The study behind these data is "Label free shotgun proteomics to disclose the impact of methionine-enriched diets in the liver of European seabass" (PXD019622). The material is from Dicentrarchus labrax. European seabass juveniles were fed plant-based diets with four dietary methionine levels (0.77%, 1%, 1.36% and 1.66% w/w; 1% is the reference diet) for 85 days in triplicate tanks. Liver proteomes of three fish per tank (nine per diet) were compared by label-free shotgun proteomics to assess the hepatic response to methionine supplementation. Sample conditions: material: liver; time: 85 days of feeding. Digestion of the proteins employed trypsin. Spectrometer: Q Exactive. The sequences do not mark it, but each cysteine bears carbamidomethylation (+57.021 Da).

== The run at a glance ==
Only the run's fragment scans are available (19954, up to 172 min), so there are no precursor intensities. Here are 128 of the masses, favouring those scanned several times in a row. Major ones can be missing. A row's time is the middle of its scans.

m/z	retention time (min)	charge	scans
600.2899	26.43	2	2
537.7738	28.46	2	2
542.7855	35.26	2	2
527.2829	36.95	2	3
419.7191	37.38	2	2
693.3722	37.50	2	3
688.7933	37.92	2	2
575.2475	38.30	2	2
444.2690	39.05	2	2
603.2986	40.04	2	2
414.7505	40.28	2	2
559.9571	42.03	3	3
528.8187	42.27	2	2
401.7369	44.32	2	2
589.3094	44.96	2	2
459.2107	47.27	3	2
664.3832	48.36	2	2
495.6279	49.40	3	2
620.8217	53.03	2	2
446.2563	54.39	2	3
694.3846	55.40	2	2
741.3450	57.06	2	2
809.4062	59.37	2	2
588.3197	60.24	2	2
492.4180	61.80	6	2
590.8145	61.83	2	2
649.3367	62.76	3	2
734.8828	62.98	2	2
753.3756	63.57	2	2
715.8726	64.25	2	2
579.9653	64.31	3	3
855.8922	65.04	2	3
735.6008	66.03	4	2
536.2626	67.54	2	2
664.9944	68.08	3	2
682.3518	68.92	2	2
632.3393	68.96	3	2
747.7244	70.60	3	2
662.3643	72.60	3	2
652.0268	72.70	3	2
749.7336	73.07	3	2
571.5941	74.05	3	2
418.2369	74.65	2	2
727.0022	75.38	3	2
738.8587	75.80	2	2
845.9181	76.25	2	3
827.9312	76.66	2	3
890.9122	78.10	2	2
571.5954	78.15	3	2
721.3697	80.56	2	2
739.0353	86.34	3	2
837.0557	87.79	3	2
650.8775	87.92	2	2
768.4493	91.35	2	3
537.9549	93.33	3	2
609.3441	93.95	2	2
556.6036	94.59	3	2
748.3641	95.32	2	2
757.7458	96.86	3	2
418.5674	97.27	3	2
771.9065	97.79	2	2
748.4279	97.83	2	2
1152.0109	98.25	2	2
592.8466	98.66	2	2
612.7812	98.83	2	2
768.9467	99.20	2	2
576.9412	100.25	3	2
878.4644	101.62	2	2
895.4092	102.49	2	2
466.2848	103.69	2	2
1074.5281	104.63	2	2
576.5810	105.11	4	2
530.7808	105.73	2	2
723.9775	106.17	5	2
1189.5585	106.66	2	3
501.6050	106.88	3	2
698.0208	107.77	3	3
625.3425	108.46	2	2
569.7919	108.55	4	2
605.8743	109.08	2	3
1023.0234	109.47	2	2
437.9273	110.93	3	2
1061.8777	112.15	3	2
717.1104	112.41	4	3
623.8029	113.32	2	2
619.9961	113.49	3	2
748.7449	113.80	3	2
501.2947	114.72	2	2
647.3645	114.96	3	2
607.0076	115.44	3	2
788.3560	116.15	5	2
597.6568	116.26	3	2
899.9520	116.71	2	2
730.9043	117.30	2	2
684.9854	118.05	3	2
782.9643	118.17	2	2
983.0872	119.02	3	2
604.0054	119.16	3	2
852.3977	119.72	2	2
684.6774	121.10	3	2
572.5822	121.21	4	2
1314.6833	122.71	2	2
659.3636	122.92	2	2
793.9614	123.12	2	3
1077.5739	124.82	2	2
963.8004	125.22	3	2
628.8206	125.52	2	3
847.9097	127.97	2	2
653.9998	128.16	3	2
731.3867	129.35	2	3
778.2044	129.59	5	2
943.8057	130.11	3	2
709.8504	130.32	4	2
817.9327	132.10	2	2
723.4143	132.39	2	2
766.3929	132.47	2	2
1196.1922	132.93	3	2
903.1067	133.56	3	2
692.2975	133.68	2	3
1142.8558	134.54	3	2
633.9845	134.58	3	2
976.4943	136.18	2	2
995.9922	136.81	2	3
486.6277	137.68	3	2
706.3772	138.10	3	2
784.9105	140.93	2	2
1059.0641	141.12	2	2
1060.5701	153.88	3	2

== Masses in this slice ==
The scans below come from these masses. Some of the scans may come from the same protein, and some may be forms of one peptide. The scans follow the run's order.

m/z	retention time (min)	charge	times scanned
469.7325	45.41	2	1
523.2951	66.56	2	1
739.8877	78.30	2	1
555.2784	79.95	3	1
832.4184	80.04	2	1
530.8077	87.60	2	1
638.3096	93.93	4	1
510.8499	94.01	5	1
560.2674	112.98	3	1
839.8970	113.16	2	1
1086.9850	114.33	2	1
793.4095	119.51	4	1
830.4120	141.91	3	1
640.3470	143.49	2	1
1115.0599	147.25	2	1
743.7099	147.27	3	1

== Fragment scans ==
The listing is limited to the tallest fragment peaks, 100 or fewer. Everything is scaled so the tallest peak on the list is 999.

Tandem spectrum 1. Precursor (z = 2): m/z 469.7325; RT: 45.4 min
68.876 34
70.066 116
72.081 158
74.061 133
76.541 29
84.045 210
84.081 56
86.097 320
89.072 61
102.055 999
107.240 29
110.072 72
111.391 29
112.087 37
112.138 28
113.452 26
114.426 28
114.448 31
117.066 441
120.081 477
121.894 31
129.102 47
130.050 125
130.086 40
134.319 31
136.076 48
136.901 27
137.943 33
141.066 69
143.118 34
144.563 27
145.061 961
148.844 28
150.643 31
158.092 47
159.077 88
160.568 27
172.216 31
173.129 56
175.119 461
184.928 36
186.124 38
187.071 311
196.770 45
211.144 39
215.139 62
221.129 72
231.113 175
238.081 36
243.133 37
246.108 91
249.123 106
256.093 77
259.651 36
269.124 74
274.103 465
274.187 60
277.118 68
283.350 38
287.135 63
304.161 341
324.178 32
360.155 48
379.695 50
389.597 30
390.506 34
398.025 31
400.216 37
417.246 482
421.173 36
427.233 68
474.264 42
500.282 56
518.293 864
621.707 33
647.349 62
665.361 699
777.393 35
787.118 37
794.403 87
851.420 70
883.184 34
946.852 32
Candidate: SGEFTLER
Confidence: very high
Marked peaks: 74.06 (Imm-T), 84.05 (Imm-E-H2O), 86.10 (Imm-L/I), 102.06 (Imm-E), 112.09 (Imm-R-NH3), 117.07 (a2), 120.08 (Imm-F), 145.06 (b2), 158.09 (y1-NH3), 159.08 (int GE-CO), 175.12 (y1), 187.07 (int GE), 215.14 (int TL), 221.13 (int FT-CO), 231.11 (int FT-H2O), 243.13 (int LE), 246.11 (a3), 249.12 (int FT), 256.09 (b3-H2O), 259.65 (y4++), 274.10 (b3), 277.12 (int EF), 287.14 (y2-NH3), 304.16 (y2), 324.18 (y5-H2O++), 400.22 (y3-NH3), 417.25 (y3), 421.17 (b4), 500.28 (y4-H2O), 518.29 (y4), 647.35 (y5-H2O), 665.36 (y5), 794.40 (y6), 851.42 (y7)

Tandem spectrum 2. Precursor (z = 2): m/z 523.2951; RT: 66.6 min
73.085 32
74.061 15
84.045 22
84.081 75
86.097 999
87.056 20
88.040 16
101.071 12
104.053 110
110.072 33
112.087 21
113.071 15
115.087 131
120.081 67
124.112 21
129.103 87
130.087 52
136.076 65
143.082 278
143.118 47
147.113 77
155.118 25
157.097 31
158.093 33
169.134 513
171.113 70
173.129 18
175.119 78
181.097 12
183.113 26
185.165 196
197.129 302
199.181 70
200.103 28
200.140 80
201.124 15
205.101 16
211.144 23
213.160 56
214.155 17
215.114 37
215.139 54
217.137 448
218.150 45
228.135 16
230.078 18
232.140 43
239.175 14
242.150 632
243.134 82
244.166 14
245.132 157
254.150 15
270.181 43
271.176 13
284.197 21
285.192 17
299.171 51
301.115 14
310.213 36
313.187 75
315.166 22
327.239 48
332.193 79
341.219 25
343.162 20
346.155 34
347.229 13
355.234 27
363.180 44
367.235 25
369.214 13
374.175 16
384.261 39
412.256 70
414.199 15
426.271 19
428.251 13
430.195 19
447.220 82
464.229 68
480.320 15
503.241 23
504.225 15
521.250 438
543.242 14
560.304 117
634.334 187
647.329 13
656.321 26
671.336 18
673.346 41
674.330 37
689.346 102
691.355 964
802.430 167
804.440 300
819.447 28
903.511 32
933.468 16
Candidate: AAVIGLGTMGR
Confidence: very high
Marked peaks: 74.06 (Imm-T), 86.10 (Imm-L/I), 104.05 (Imm-M), 112.09 (Imm-R-NH3), 115.09 (a2), 143.08 (b2), 143.12 (int AV-CO), 158.09 (y1-NH3), 171.11 (int AV), 175.12 (y1), 185.17 (int VI-CO), 213.16 (int VI), 214.16 (a3), 215.11 (y2-NH3), 228.14 (int GLG), 232.14 (y2), 242.15 (b3), 270.18 (int VIG), 284.20 (int AVI), 327.24 (a4), 341.22 (int AVIG), 346.16 (y3-NH3), 355.23 (b4), 363.18 (y3), 384.26 (a5), 412.26 (b5), 464.23 (y4), 503.24 (y5-H2O), 504.23 (y5-NH3), 521.25 (y5), 634.33 (y6), 673.35 (y7-H2O), 674.33 (y7-NH3), 691.36 (y7), 804.44 (y8), 903.51 (y9)

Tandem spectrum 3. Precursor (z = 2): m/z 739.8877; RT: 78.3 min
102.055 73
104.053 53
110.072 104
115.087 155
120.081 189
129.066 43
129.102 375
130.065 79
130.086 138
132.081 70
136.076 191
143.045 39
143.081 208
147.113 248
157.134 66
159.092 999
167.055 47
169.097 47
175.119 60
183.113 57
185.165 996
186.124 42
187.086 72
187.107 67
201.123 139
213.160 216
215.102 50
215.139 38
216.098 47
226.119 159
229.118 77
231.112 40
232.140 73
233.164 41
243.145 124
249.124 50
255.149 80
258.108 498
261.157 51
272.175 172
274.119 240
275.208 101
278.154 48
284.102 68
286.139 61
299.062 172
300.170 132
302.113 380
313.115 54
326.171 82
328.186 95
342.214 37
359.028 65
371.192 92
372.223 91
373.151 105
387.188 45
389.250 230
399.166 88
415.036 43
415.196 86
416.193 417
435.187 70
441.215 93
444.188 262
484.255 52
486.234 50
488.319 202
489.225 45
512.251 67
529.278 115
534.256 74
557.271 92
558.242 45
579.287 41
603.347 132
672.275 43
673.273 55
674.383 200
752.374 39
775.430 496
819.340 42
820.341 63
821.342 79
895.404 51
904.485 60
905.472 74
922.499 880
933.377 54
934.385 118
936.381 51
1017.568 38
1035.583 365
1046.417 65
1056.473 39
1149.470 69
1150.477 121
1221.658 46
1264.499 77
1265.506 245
Candidate: AADWLFTADVNKK
Confidence: very high
Marked peaks: 115.09 (a2), 120.08 (Imm-F), 129.10 (y1-H2O), 130.09 (y1-NH3), 143.08 (b2), 147.11 (y1), 159.09 (Imm-W), 187.11 (int DV-CO), 215.10 (int DV), 231.11 (int FT-H2O), 233.16 (int LF-CO), 243.15 (int NK), 249.12 (int FT), 258.11 (b3), 261.16 (int LF), 272.18 (int WL-CO), 274.12 (int DW-CO), 275.21 (y2), 286.14 (int ADV), 300.17 (int WL), 302.11 (int DW), 342.21 (int VNK), 372.22 (y3-NH3), 373.15 (int ADW), 387.19 (int TADV), 389.25 (y3), 415.20 (int DWL), 416.19 (a4), 435.19 (int FTAD), 444.19 (b4), 486.23 (int ADWL), 488.32 (y4), 529.28 (a5), 557.27 (b5), 603.35 (y5), 674.38 (y6), 775.43 (y7), 904.49 (y8-H2O), 905.47 (y8-NH3), 922.50 (y8), 1017.57 (y9-H2O), 1035.58 (y9), 1221.66 (y10)

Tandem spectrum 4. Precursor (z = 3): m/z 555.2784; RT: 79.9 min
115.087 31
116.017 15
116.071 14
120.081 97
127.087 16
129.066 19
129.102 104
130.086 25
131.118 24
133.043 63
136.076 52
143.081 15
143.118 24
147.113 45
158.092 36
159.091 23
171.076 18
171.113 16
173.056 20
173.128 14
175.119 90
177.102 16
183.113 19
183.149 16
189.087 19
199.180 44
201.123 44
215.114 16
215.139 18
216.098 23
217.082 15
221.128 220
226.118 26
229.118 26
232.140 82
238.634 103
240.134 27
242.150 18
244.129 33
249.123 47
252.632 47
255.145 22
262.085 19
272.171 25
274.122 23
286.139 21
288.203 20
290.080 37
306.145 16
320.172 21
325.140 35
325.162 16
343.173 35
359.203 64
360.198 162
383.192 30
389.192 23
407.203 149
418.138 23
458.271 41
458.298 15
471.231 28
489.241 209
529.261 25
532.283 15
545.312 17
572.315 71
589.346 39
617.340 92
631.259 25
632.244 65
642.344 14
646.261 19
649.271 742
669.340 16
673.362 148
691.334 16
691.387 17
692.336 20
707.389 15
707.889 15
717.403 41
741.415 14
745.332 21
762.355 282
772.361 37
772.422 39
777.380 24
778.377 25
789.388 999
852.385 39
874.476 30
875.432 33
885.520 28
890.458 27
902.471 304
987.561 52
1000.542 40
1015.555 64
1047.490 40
Candidate: RYSPLGDLLCEQGR
Confidence: very high
Marked peaks: 133.04 (Imm-C(cam)), 136.08 (Imm-Y), 143.12 (int LG-CO), 158.09 (y1-NH3), 171.11 (int LG), 173.06 (int GD), 175.12 (y1), 201.12 (int DL-CO), 215.11 (y2-NH3), 229.12 (int DL), 232.14 (y2), 252.63 (b4++), 262.09 (int CE-CO), 274.12 (int LC), 286.14 (int LGD), 290.08 (int CE), 320.17 (b2), 325.14 (y5++), 343.17 (y3-NH3), 360.20 (y3), 383.19 (int PLGD), 389.19 (b3-H2O), 407.20 (b3), 418.14 (int CEQ), 471.23 (y4-H2O), 489.24 (y4), 589.35 (a5), 617.34 (b5), 631.26 (y5-H2O), 632.24 (y5-NH3), 649.27 (y5), 745.33 (y6-NH3), 762.36 (y6), 772.36 (b7-NH3), 789.39 (b7), 874.48 (a8), 875.43 (y7), 902.47 (b8), 987.56 (a9), 1015.56 (b9), 1047.49 (y9)
Probably mixed in: TFGLDKDLVTNVSPR, 3+, precursor 554.63. Ions: 249.12 (b2), 272.17 (y2), 306.15 (b3), 359.20 (y3), 458.27 (y4), 572.32 (y5), 673.36 (y6), 777.38 (b7), 890.46 (b8), 1000.54 (y9)

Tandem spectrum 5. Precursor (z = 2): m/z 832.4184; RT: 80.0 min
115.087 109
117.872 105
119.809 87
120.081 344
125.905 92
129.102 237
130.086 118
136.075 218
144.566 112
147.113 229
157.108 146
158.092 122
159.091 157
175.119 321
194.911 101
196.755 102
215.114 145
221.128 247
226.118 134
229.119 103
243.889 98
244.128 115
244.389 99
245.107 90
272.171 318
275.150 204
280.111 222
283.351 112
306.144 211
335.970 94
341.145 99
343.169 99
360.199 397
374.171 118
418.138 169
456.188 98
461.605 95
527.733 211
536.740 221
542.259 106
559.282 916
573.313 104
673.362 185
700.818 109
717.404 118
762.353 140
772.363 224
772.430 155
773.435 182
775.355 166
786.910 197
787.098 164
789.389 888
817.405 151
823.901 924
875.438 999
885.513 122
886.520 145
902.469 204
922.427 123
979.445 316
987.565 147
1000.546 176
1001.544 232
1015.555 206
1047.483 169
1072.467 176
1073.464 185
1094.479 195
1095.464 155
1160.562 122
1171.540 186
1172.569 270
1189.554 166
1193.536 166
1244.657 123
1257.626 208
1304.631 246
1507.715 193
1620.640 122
The same neutral mass as scan 4, at another charge and at about the same time. The peaks in common include that scan's b7, b8, b9, y1, y3, y6, y7 and y9.
Candidate: RYSPLGDLLCEQGR
Confidence: very high
Marked peaks: 136.08 (Imm-Y), 157.11 (y1-H2O), 158.09 (y1-NH3), 175.12 (y1), 215.11 (y2-NH3), 343.17 (y3-NH3), 360.20 (y3), 418.14 (int CEQ), 762.35 (y6), 772.36 (b7-NH3), 789.39 (b7), 823.90 (precursor-NH3++), 875.44 (y7), 902.47 (b8), 987.57 (a9), 1015.56 (b9), 1047.48 (y9), 1160.56 (y10), 1257.63 (y11), 1304.63 (b11), 1507.72 (y13)

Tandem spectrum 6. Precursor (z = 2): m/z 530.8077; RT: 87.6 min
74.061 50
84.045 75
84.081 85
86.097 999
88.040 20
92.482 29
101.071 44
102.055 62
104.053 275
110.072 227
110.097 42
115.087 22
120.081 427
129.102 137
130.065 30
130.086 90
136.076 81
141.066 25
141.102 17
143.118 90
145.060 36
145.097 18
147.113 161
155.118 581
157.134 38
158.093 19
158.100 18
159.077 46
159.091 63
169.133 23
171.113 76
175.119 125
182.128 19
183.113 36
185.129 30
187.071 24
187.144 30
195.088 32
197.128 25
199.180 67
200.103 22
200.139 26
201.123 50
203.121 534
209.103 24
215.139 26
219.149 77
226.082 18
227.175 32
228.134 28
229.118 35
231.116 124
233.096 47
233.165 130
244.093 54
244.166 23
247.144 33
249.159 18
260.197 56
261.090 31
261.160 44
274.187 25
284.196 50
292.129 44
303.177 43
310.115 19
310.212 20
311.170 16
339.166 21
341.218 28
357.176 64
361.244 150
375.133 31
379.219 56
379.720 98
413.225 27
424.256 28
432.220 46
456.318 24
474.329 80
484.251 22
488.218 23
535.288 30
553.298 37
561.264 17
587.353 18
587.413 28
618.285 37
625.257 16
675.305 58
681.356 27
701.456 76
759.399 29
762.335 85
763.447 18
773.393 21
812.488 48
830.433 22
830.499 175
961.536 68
Candidate: VMENLLTLK
Confidence: very high
Marked peaks: 74.06 (Imm-T), 84.05 (Imm-E-H2O), 84.08 (Imm-K-NH3), 86.10 (Imm-L/I), 102.06 (Imm-E), 104.05 (Imm-M), 129.10 (y1-H2O), 130.09 (y1-NH3), 147.11 (y1), 203.12 (a2), 231.12 (b2), 260.20 (y2), 339.17 (int ENL-H2O), 341.22 (int NLL), 357.18 (int ENL), 361.24 (y3), 375.13 (int MEN), 456.32 (y4-H2O), 474.33 (y4), 488.22 (int MENL), 587.41 (y5), 701.46 (y6), 812.49 (y7-H2O), 830.50 (y7), 961.54 (y8)

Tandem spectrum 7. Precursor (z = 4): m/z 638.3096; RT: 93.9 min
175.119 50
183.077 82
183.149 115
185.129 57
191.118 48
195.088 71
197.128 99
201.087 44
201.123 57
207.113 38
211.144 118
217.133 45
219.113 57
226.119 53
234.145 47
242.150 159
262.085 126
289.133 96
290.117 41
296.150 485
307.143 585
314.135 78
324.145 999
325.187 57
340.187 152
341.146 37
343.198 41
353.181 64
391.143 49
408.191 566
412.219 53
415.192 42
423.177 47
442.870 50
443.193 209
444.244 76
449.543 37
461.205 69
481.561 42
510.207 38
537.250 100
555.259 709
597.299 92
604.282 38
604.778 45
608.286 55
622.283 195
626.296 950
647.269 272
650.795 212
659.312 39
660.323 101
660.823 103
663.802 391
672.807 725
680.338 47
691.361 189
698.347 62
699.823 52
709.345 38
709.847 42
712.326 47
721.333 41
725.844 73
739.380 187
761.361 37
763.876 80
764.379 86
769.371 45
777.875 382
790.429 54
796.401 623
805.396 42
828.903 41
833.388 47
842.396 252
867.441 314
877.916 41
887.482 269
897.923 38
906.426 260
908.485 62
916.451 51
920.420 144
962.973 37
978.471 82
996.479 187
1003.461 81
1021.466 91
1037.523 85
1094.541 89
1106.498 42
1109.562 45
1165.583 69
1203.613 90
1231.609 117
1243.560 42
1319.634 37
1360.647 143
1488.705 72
Candidate: HWHADLRPDDTPLEAGLAFTCK
Confidence: very high
Marked peaks: 183.08 (int EA-H2O), 183.15 (int PL-CO), 185.13 (int LA), 191.12 (int AF-CO), 201.09 (int EA), 211.14 (int PL), 219.11 (int AF), 242.15 (int AGL), 262.09 (int TC), 289.13 (y2-H2O), 290.12 (y2-NH3), 296.15 (a2), 307.14 (y2), 314.14 (int DTP), 324.15 (b2), 340.19 (int PLE), 408.19 (y3), 415.19 (b10+++), 443.19 (b3-H2O), 461.21 (b3), 510.21 (int WHAD), 537.25 (y4-H2O), 555.26 (y4), 608.29 (y5-H2O), 622.28 (b10++), 626.30 (y5), 647.27 (b5), 663.80 (b11-H2O++), 672.81 (b11++), 712.33 (b12-H2O++), 721.33 (b12++), 739.38 (y6), 777.88 (b13++), 796.40 (y7), 833.39 (b14-H2O++), 842.40 (b14++), 867.44 (y8), 877.92 (b15++), 906.43 (b16++), 916.45 (b7), 962.97 (b17++), 978.47 (y9-H2O), 996.48 (y9), 1109.56 (y10), 1243.56 (b10)

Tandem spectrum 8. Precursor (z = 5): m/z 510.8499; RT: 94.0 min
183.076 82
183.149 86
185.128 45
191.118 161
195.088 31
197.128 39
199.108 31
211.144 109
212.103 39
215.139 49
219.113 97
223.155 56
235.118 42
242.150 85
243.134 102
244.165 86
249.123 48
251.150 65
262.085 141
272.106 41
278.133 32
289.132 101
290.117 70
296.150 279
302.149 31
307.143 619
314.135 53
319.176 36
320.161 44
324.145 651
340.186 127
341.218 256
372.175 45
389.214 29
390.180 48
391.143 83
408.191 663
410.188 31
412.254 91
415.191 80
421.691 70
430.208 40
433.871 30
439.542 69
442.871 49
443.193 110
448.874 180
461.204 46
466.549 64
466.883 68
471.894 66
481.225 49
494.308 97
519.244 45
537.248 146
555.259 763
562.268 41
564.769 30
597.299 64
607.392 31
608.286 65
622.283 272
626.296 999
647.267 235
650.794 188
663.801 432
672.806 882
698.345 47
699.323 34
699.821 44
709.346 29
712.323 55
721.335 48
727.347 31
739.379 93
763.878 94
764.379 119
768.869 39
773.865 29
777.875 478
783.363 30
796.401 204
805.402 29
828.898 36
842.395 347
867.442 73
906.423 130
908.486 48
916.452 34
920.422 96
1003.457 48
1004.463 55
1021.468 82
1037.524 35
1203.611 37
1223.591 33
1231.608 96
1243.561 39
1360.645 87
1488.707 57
The same neutral mass as scan 7, at another charge and at about the same time. Recurring here: that scan's b16++, y2, y3, y4, y5, y6, y7 and y8.
Candidate: HWHADLRPDDTPLEAGLAFTCK
Confidence: very high
Marked peaks: 183.15 (int PL-CO), 185.13 (int LA), 191.12 (int AF-CO), 199.11 (int TP), 211.14 (int PL), 215.14 (int LE-CO), 219.11 (int AF), 242.15 (int AGL), 243.13 (int LE), 249.12 (int FT), 262.09 (int TC), 278.13 (y4++), 289.13 (y2-H2O), 290.12 (y2-NH3), 296.15 (a2), 302.15 (int AFT-H2O), 307.14 (y2), 314.14 (int DTP), 320.16 (int AFT), 324.15 (b2), 340.19 (int PLE), 390.18 (y3-H2O), 408.19 (y3), 415.19 (b10+++), 443.19 (b3-H2O), 448.87 (b11+++), 461.20 (b3), 481.23 (b12+++), 537.25 (y4-H2O), 555.26 (y4), 564.77 (b9++), 608.29 (y5-H2O), 622.28 (b10++), 626.30 (y5), 647.27 (b5), 663.80 (b11-H2O++), 672.81 (b11++), 712.32 (b12-H2O++), 721.34 (b12++), 739.38 (y6), 768.87 (b13-H2O++), 777.88 (b13++), 796.40 (y7), 842.40 (b14++), 867.44 (y8), 906.42 (b16++), 916.45 (b7), 1243.56 (b10)

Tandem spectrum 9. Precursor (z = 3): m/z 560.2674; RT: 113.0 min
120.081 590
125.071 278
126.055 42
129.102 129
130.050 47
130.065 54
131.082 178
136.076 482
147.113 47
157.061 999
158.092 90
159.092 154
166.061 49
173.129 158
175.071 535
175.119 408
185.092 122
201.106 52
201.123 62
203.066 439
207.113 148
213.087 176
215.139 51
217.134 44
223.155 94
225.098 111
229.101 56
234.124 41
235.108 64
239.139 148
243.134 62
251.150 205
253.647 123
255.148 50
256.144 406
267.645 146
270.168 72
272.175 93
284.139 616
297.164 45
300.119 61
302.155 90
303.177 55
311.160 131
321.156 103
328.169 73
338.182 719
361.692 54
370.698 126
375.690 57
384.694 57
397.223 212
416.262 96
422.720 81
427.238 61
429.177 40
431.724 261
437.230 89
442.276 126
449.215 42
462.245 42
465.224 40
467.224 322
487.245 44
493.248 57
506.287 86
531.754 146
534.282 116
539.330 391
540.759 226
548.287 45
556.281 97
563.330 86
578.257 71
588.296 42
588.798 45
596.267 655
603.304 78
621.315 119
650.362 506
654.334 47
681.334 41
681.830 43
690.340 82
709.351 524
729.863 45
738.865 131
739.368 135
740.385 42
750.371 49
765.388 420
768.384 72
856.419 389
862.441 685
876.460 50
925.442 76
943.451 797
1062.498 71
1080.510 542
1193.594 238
Candidate: SDPWLHSFLEEYR
Confidence: very high
Marked peaks: 120.08 (Imm-F), 136.08 (Imm-Y), 158.09 (y1-NH3), 159.09 (Imm-W), 175.07 (a2), 175.12 (y1), 185.09 (int DP-CO), 203.07 (b2), 207.11 (int SF-CO), 213.09 (int DP), 215.14 (int LE-CO), 223.16 (int LH-CO), 225.10 (int HS), 235.11 (int SF), 243.13 (int LE), 251.15 (int LH), 256.14 (int PW-CO), 284.14 (int PW), 300.12 (b3), 321.16 (y2-NH3), 338.18 (y2), 397.22 (int PWL), 437.23 (int WLH), 449.22 (y3-H2O), 467.22 (y3), 531.75 (y8-H2O++), 534.28 (int PWLH), 540.76 (y8++), 578.26 (y4-H2O), 588.30 (y9-H2O++), 588.80 (y9-H2O++ isotope), 596.27 (y4), 621.32 (int PWLHS), 681.33 (y10-H2O++), 681.83 (y10-NH3++), 690.34 (y10++), 709.35 (y5), 729.86 (y11-H2O++), 738.87 (y11++), 739.37 (y11++ isotope), 768.38 (int PWLHSF), 856.42 (y6), 925.44 (y7-H2O), 943.45 (y7), 1062.50 (y8-H2O), 1080.51 (y8), 1193.59 (y9)

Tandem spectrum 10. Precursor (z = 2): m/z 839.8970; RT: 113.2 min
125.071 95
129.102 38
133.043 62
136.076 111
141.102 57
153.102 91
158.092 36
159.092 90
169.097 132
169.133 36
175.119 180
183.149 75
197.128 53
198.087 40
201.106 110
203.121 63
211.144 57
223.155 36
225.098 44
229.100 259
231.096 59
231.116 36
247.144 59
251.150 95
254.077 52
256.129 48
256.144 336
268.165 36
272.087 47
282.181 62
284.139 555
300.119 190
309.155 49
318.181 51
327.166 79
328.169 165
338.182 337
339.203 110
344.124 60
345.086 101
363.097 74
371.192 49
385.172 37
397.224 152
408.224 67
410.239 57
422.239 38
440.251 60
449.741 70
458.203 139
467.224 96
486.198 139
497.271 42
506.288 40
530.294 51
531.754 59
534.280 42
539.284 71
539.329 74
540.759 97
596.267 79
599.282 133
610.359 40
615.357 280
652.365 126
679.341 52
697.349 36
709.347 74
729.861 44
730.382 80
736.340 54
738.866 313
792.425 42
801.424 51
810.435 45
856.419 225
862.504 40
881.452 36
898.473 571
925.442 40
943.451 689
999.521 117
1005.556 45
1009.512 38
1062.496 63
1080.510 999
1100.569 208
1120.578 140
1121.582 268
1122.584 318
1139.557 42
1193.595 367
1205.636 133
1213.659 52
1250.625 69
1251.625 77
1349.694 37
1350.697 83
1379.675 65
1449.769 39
The same neutral mass as scan 9, in a different charge state and at about the same time. Recurring here: scan 9's y4, y5, y6, y7, y8, y8++, y9 and y11++.
Candidate: SDPWLHSFLEEYR
Confidence: very high
Marked peaks: 136.08 (Imm-Y), 158.09 (y1-NH3), 159.09 (Imm-W), 175.12 (y1), 300.12 (b3), 338.18 (y2), 397.22 (int PWL), 458.20 (a4), 467.22 (y3), 486.20 (b4), 531.75 (y8-H2O++), 534.28 (int PWLH), 540.76 (y8++), 596.27 (y4), 599.28 (b5), 709.35 (y5), 729.86 (y11-H2O++), 736.34 (b6), 738.87 (y11++), 856.42 (y6), 925.44 (y7-H2O), 943.45 (y7), 1062.50 (y8-H2O), 1080.51 (y8), 1193.60 (y9), 1379.68 (y10)

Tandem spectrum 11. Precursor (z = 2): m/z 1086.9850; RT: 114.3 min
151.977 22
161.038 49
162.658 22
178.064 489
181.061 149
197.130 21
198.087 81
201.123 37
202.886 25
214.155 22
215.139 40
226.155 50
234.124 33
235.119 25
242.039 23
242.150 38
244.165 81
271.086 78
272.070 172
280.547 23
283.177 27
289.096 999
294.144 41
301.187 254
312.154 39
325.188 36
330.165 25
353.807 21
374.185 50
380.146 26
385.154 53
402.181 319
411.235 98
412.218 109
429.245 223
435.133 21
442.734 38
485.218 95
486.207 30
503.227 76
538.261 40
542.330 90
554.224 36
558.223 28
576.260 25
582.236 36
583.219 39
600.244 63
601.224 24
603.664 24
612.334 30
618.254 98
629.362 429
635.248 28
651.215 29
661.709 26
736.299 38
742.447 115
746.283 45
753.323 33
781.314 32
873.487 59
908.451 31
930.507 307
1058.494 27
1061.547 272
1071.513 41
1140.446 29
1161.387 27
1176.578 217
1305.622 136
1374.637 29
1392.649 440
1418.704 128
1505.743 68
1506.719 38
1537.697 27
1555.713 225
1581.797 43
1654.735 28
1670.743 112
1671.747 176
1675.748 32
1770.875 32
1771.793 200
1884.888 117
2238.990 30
Candidate: CQLTDYSEDMGMISIQGPK
Confidence: very high
Marked peaks: 197.13 (int LT-H2O), 201.12 (int IS), 214.16 (int QL-CO), 215.14 (int LT), 226.16 (y2-H2O), 242.15 (int QL), 244.17 (y2), 271.09 (b2-H2O), 272.07 (b2-NH3), 283.18 (y3-H2O), 289.10 (b2), 301.19 (y3), 312.15 (int LTD-H2O), 330.17 (int LTD), 374.19 (a3), 380.15 (int TDY), 385.15 (b3-NH3), 402.18 (b3), 411.24 (y4-H2O), 412.22 (y4-NH3), 429.25 (y4), 485.22 (b4-H2O), 486.21 (b4-NH3), 503.23 (b4), 542.33 (y5), 600.24 (b5-H2O), 601.22 (b5-NH3), 612.33 (y6-NH3), 618.25 (b5), 629.36 (y6), 742.45 (y7), 753.32 (a6), 781.31 (b6), 873.49 (y8), 930.51 (y9), 1061.55 (y10), 1176.58 (y11), 1305.62 (y12), 1374.64 (y13-H2O), 1392.65 (y13), 1537.70 (y14-H2O), 1555.71 (y14), 1670.74 (y15), 1671.75 (y15 isotope), 1771.79 (y16), 1884.89 (y17)

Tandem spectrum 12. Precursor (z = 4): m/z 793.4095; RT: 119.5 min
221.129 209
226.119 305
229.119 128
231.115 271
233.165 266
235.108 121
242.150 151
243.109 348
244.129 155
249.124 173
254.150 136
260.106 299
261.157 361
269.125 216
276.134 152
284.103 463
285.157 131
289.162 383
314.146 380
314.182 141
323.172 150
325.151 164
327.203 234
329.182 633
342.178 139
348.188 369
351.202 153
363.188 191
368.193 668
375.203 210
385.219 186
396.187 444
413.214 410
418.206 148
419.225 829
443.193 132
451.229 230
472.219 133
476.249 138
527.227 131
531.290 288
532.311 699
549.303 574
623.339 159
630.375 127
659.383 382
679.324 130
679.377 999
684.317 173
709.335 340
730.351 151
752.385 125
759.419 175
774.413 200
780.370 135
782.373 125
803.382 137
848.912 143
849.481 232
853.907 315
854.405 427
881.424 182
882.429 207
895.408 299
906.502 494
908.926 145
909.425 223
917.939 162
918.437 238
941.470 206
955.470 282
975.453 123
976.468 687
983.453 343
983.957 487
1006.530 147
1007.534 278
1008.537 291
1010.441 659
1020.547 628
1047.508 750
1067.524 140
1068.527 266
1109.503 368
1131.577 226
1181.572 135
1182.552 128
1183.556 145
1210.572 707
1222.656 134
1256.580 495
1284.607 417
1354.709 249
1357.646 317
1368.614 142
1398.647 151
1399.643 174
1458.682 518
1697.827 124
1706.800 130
Candidate: NVISKDLEEETGLHTGWIQNGGLFIASNK
Confidence: high
Marked peaks: 244.13 (y2-NH3), 261.16 (y2), 327.20 (b3), 329.18 (b6++), 342.18 (int NGGL), 348.19 (y3), 375.20 (int GGLF), 413.21 (int IQNG), 419.23 (y4), 532.31 (y5), 679.38 (y6), 849.48 (y8), 853.91 (b16-NH3++), 854.41 (b16-NH3++ isotope), 906.50 (y9), 955.47 (b17++), 1007.53 (y19++), 1020.55 (y10), 1067.52 (b19-NH3++), 1131.58 (y11-NH3), 1181.57 (b22-NH3++)
Probably mixed in: SIQFVDWCPTGFK, 2+, precursor 792.88. Ions: 351.20 (y3), 476.25 (b4), 549.30 (y5), 709.34 (y6), 895.41 (y7), 1010.44 (y8), 1109.50 (y9), 1256.58 (y10)

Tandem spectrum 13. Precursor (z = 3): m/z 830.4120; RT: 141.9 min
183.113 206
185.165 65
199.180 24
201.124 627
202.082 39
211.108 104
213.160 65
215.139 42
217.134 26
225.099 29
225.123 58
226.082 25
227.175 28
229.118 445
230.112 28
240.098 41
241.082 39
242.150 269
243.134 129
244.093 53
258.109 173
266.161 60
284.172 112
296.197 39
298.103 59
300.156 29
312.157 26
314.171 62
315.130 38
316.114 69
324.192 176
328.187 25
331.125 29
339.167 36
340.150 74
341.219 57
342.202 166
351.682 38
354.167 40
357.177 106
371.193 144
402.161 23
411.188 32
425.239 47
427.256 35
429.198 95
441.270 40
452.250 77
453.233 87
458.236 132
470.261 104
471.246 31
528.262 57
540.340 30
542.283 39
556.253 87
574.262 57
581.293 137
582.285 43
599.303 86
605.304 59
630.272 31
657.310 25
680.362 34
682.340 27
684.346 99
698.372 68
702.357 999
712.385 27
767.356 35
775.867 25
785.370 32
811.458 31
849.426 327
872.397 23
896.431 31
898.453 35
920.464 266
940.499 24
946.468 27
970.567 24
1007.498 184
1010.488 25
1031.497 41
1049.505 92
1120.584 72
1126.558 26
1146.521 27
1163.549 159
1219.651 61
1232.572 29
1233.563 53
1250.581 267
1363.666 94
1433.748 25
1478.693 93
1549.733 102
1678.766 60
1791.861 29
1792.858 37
Candidate: EVLQEVLEADLSNEAFPFSSHK
Confidence: very high
Marked peaks: 185.17 (int VL-CO), 201.12 (a2), 202.08 (int SN), 211.11 (b2-H2O), 213.16 (int VL), 215.14 (int LE-CO), 225.10 (int SH), 225.12 (int LE-H2O), 226.08 (int NE-H2O), 229.12 (b2), 230.11 (int QE-CO), 240.10 (int QE-H2O), 242.15 (int LQ), 243.13 (int LE), 244.09 (int NE), 258.11 (int QE), 266.16 (y2-H2O), 284.17 (y2), 298.10 (int EAD-H2O), 300.16 (int ADL), 314.17 (int LEA), 315.13 (int NEA), 316.11 (int EAD), 324.19 (b3-H2O), 331.13 (int SNE), 339.17 (int QEV-H2O), 341.22 (int VLQ), 342.20 (b3), 351.68 (y6++), 357.18 (int QEV), 371.19 (int LQE), 402.16 (int SNEA), 429.20 (int LEAD), 452.25 (b4-H2O), 453.23 (b4-NH3), 458.24 (y4), 470.26 (b4), 471.25 (int EVLE), 556.25 (int PFSSH), 581.29 (b5-H2O), 599.30 (b5), 605.30 (y5), 680.36 (b6-H2O), 682.34 (y12++), 684.35 (y6-H2O), 698.37 (b6), 702.36 (y6), 811.46 (b7), 849.43 (y7), 896.43 (y16++), 920.46 (y8), 940.50 (b8), 1010.49 (y18++), 1031.50 (y9-H2O), 1049.51 (y9), 1126.56 (b10), 1146.52 (y10-NH3), 1163.55 (y10), 1232.57 (y11-H2O), 1233.56 (y11-NH3), 1250.58 (y11), 1363.67 (y12), 1478.69 (y13), 1549.73 (y14), 1678.77 (y15), 1791.86 (y16), 1792.86 (y16 isotope)

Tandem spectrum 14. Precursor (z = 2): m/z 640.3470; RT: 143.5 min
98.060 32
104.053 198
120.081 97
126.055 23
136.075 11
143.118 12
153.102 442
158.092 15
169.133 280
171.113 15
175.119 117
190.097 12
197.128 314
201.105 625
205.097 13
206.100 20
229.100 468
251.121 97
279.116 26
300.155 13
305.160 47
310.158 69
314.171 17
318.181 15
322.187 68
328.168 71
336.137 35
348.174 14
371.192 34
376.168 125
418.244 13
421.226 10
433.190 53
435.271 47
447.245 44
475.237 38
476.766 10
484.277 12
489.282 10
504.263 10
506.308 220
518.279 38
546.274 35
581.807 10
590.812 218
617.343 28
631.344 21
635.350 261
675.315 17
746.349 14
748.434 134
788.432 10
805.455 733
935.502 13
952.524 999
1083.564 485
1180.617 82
Candidate: VPMFGLEAIFR
Confidence: very high
Marked peaks: 104.05 (Imm-M), 120.08 (Imm-F), 143.12 (int GL-CO), 158.09 (y1-NH3), 169.13 (a2), 171.11 (int GL), 175.12 (y1), 197.13 (b2), 201.11 (int PM-CO), 205.10 (int FG), 229.10 (int PM), 251.12 (int MF-CO), 279.12 (int MF), 300.16 (int GLE), 305.16 (y2-NH3), 310.16 (b3-H2O), 314.17 (int LEA), 318.18 (y5++), 322.19 (y2), 328.17 (b3), 336.14 (int MFG), 371.19 (int GLEA), 376.17 (int PMF), 418.24 (y3-NH3), 433.19 (int PMFG), 435.27 (y3), 447.25 (a4), 475.24 (b4), 476.77 (y8++), 489.28 (y4-NH3), 506.31 (y4), 546.27 (int PMFGL), 581.81 (y10-H2O++), 590.81 (y10++), 617.34 (y5-H2O), 631.34 (precursor-H2O++), 635.35 (y5), 675.32 (int PMFGLE), 748.43 (y6), 788.43 (y7-NH3), 805.46 (y7), 935.50 (y8-NH3), 952.52 (y8), 1083.56 (y9), 1180.62 (y10)

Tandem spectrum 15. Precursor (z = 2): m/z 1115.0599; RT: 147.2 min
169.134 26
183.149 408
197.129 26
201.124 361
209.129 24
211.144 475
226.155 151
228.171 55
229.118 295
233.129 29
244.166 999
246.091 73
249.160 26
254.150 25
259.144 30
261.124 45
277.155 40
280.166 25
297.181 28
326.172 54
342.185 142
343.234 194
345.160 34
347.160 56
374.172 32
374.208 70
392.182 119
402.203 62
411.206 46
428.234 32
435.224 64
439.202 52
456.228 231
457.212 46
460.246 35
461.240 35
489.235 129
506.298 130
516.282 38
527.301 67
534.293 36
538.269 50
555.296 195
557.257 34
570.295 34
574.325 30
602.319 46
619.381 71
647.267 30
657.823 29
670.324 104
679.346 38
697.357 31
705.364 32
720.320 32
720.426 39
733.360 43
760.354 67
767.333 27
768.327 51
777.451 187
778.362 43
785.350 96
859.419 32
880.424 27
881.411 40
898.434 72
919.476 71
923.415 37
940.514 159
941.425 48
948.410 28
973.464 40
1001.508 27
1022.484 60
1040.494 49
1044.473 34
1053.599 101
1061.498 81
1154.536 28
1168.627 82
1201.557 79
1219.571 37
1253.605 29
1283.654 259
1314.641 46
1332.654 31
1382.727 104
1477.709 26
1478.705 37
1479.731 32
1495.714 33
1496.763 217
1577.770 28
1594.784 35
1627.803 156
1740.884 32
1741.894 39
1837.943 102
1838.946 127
Candidate: DLYPLMNVDDLYGTLYVPK
Confidence: very high
Marked peaks: 169.13 (int VP-CO), 183.15 (int PL-CO), 197.13 (int VP), 201.12 (a2), 211.14 (int PL), 226.16 (y2-H2O), 229.12 (b2), 233.13 (int YP-CO), 244.17 (y2), 246.09 (int MN), 249.16 (int LY-CO), 261.12 (int YP), 277.16 (int LY), 342.19 (int PLM), 343.23 (y3), 345.16 (int MNV), 374.17 (b3-H2O), 374.21 (int LYP), 392.18 (b3), 435.22 (int LYGT), 456.23 (int PLMN), 461.24 (a4), 489.24 (b4), 506.30 (y4), 527.30 (y9++), 555.30 (int PLMNV), 574.33 (a5), 602.32 (b5), 619.38 (y5), 670.32 (int PLMNVD), 705.36 (a6), 720.43 (y6), 733.36 (b6), 777.45 (y7), 919.48 (y16++), 940.51 (y8), 1044.47 (b9-NH3), 1053.60 (y9), 1061.50 (b9), 1168.63 (y10), 1283.65 (y11), 1382.73 (y12), 1479.73 (y13-NH3), 1496.76 (y13), 1627.80 (y14), 1740.88 (y15), 1741.89 (y15 isotope), 1837.94 (y16), 1838.95 (y16 isotope)

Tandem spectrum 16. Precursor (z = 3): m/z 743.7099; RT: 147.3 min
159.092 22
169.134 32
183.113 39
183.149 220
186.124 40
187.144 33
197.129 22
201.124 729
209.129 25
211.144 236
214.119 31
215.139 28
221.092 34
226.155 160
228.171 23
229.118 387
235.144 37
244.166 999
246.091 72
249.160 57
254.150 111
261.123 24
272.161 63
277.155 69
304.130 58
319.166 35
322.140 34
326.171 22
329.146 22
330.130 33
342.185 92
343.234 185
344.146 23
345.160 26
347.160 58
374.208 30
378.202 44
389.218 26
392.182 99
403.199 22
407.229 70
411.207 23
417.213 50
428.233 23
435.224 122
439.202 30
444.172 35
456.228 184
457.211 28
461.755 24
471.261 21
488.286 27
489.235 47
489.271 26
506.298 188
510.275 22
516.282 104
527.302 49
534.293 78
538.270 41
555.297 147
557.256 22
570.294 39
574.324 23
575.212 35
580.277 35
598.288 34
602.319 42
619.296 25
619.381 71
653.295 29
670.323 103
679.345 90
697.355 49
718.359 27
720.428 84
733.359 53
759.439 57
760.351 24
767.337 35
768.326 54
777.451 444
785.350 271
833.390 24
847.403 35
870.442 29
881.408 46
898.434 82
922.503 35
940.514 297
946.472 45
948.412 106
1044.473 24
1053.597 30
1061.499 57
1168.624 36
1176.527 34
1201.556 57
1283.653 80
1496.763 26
Same neutral mass as scan 15, in a different charge state and at about the same time. The peaks in common include that scan's y6, y7, y8, y9, y9++, y10, y11 and y13.
Candidate: DLYPLMNVDDLYGTLYVPK
Confidence: very high
Marked peaks: 169.13 (int VP-CO), 183.15 (int PL-CO), 186.12 (int NV-CO), 187.14 (int TL-CO), 197.13 (int VP), 201.12 (a2), 211.14 (int PL), 214.12 (int NV), 215.14 (int TL), 221.09 (int YG), 226.16 (y2-H2O), 229.12 (b2), 244.17 (y2), 246.09 (int MN), 249.16 (int LY-CO), 254.15 (int GTL-H2O), 261.12 (int YP), 272.16 (int GTL), 277.16 (int LY), 304.13 (int YGT-H2O), 322.14 (int YGT), 329.15 (int NVD), 330.13 (int VDD), 342.19 (int PLM), 343.23 (y3), 344.15 (int DDL), 345.16 (int MNV), 374.21 (int LYP), 378.20 (int TLY), 392.18 (b3), 435.22 (int LYGT), 444.17 (int NVDD), 456.23 (int PLMN), 461.76 (y8-H2O++), 488.29 (y4-H2O), 489.24 (b4), 489.27 (y4-NH3), 506.30 (y4), 527.30 (y9++), 555.30 (int PLMNV), 574.32 (a5), 602.32 (b5), 619.38 (y5), 670.32 (int PLMNVD), 720.43 (y6), 733.36 (b6), 759.44 (y7-H2O), 777.45 (y7), 847.40 (b7), 922.50 (y8-H2O), 940.51 (y8), 946.47 (b8), 1044.47 (b9-NH3), 1053.60 (y9), 1061.50 (b9), 1168.62 (y10), 1176.53 (b10), 1283.65 (y11), 1496.76 (y13)

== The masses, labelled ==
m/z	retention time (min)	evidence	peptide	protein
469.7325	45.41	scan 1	SGEFTLER	sardh
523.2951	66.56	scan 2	AAVIGLGTMGR	ehhadh
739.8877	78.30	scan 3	AADWLFTADVNKK	sardh
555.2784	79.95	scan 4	RYSPLGDLLCEQGR	ehhadh
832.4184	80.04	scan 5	RYSPLGDLLCEQGR	ehhadh
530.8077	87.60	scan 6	VMENLLTLK	arhgef1
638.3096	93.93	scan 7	HWHADLRPDDTPLEAGLAFTCK	sardh
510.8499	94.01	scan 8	HWHADLRPDDTPLEAGLAFTCK	sardh
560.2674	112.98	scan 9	SDPWLHSFLEEYR	ehhadh
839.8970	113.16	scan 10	SDPWLHSFLEEYR	ehhadh
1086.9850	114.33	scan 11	CQLTDYSEDMGMISIQGPK	sardh
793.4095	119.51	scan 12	NVISKDLEEETGLHTGWIQNGGLFIASNK	sardh
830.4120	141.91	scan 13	EVLQEVLEADLSNEAFPFSSHK	sardh
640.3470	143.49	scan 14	VPMFGLEAIFR	sardh
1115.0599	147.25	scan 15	DLYPLMNVDDLYGTLYVPK	sardh
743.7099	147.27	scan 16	DLYPLMNVDDLYGTLYVPK	sardh

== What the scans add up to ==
- Scans 1, 3, 7, 8, 11, 12, 13, 14, 15 and 16: 8 peptides of Sarcosine dehydrogenase, mitochondrial (sardh, A0A8C4IHZ6). These scans cover residues 128-156, 186-204, 586-598, 668-686, 689-710, 776-797, 831-841 and 882-889 of its 916 residues.
- Scans 2, 4, 5, 9 and 10: 3 peptides of Peroxisomal bifunctional enzyme (ehhadh, A0A8C4NT06). These scans cover residues 299-309, 553-566 and 588-600 of its 719 residues.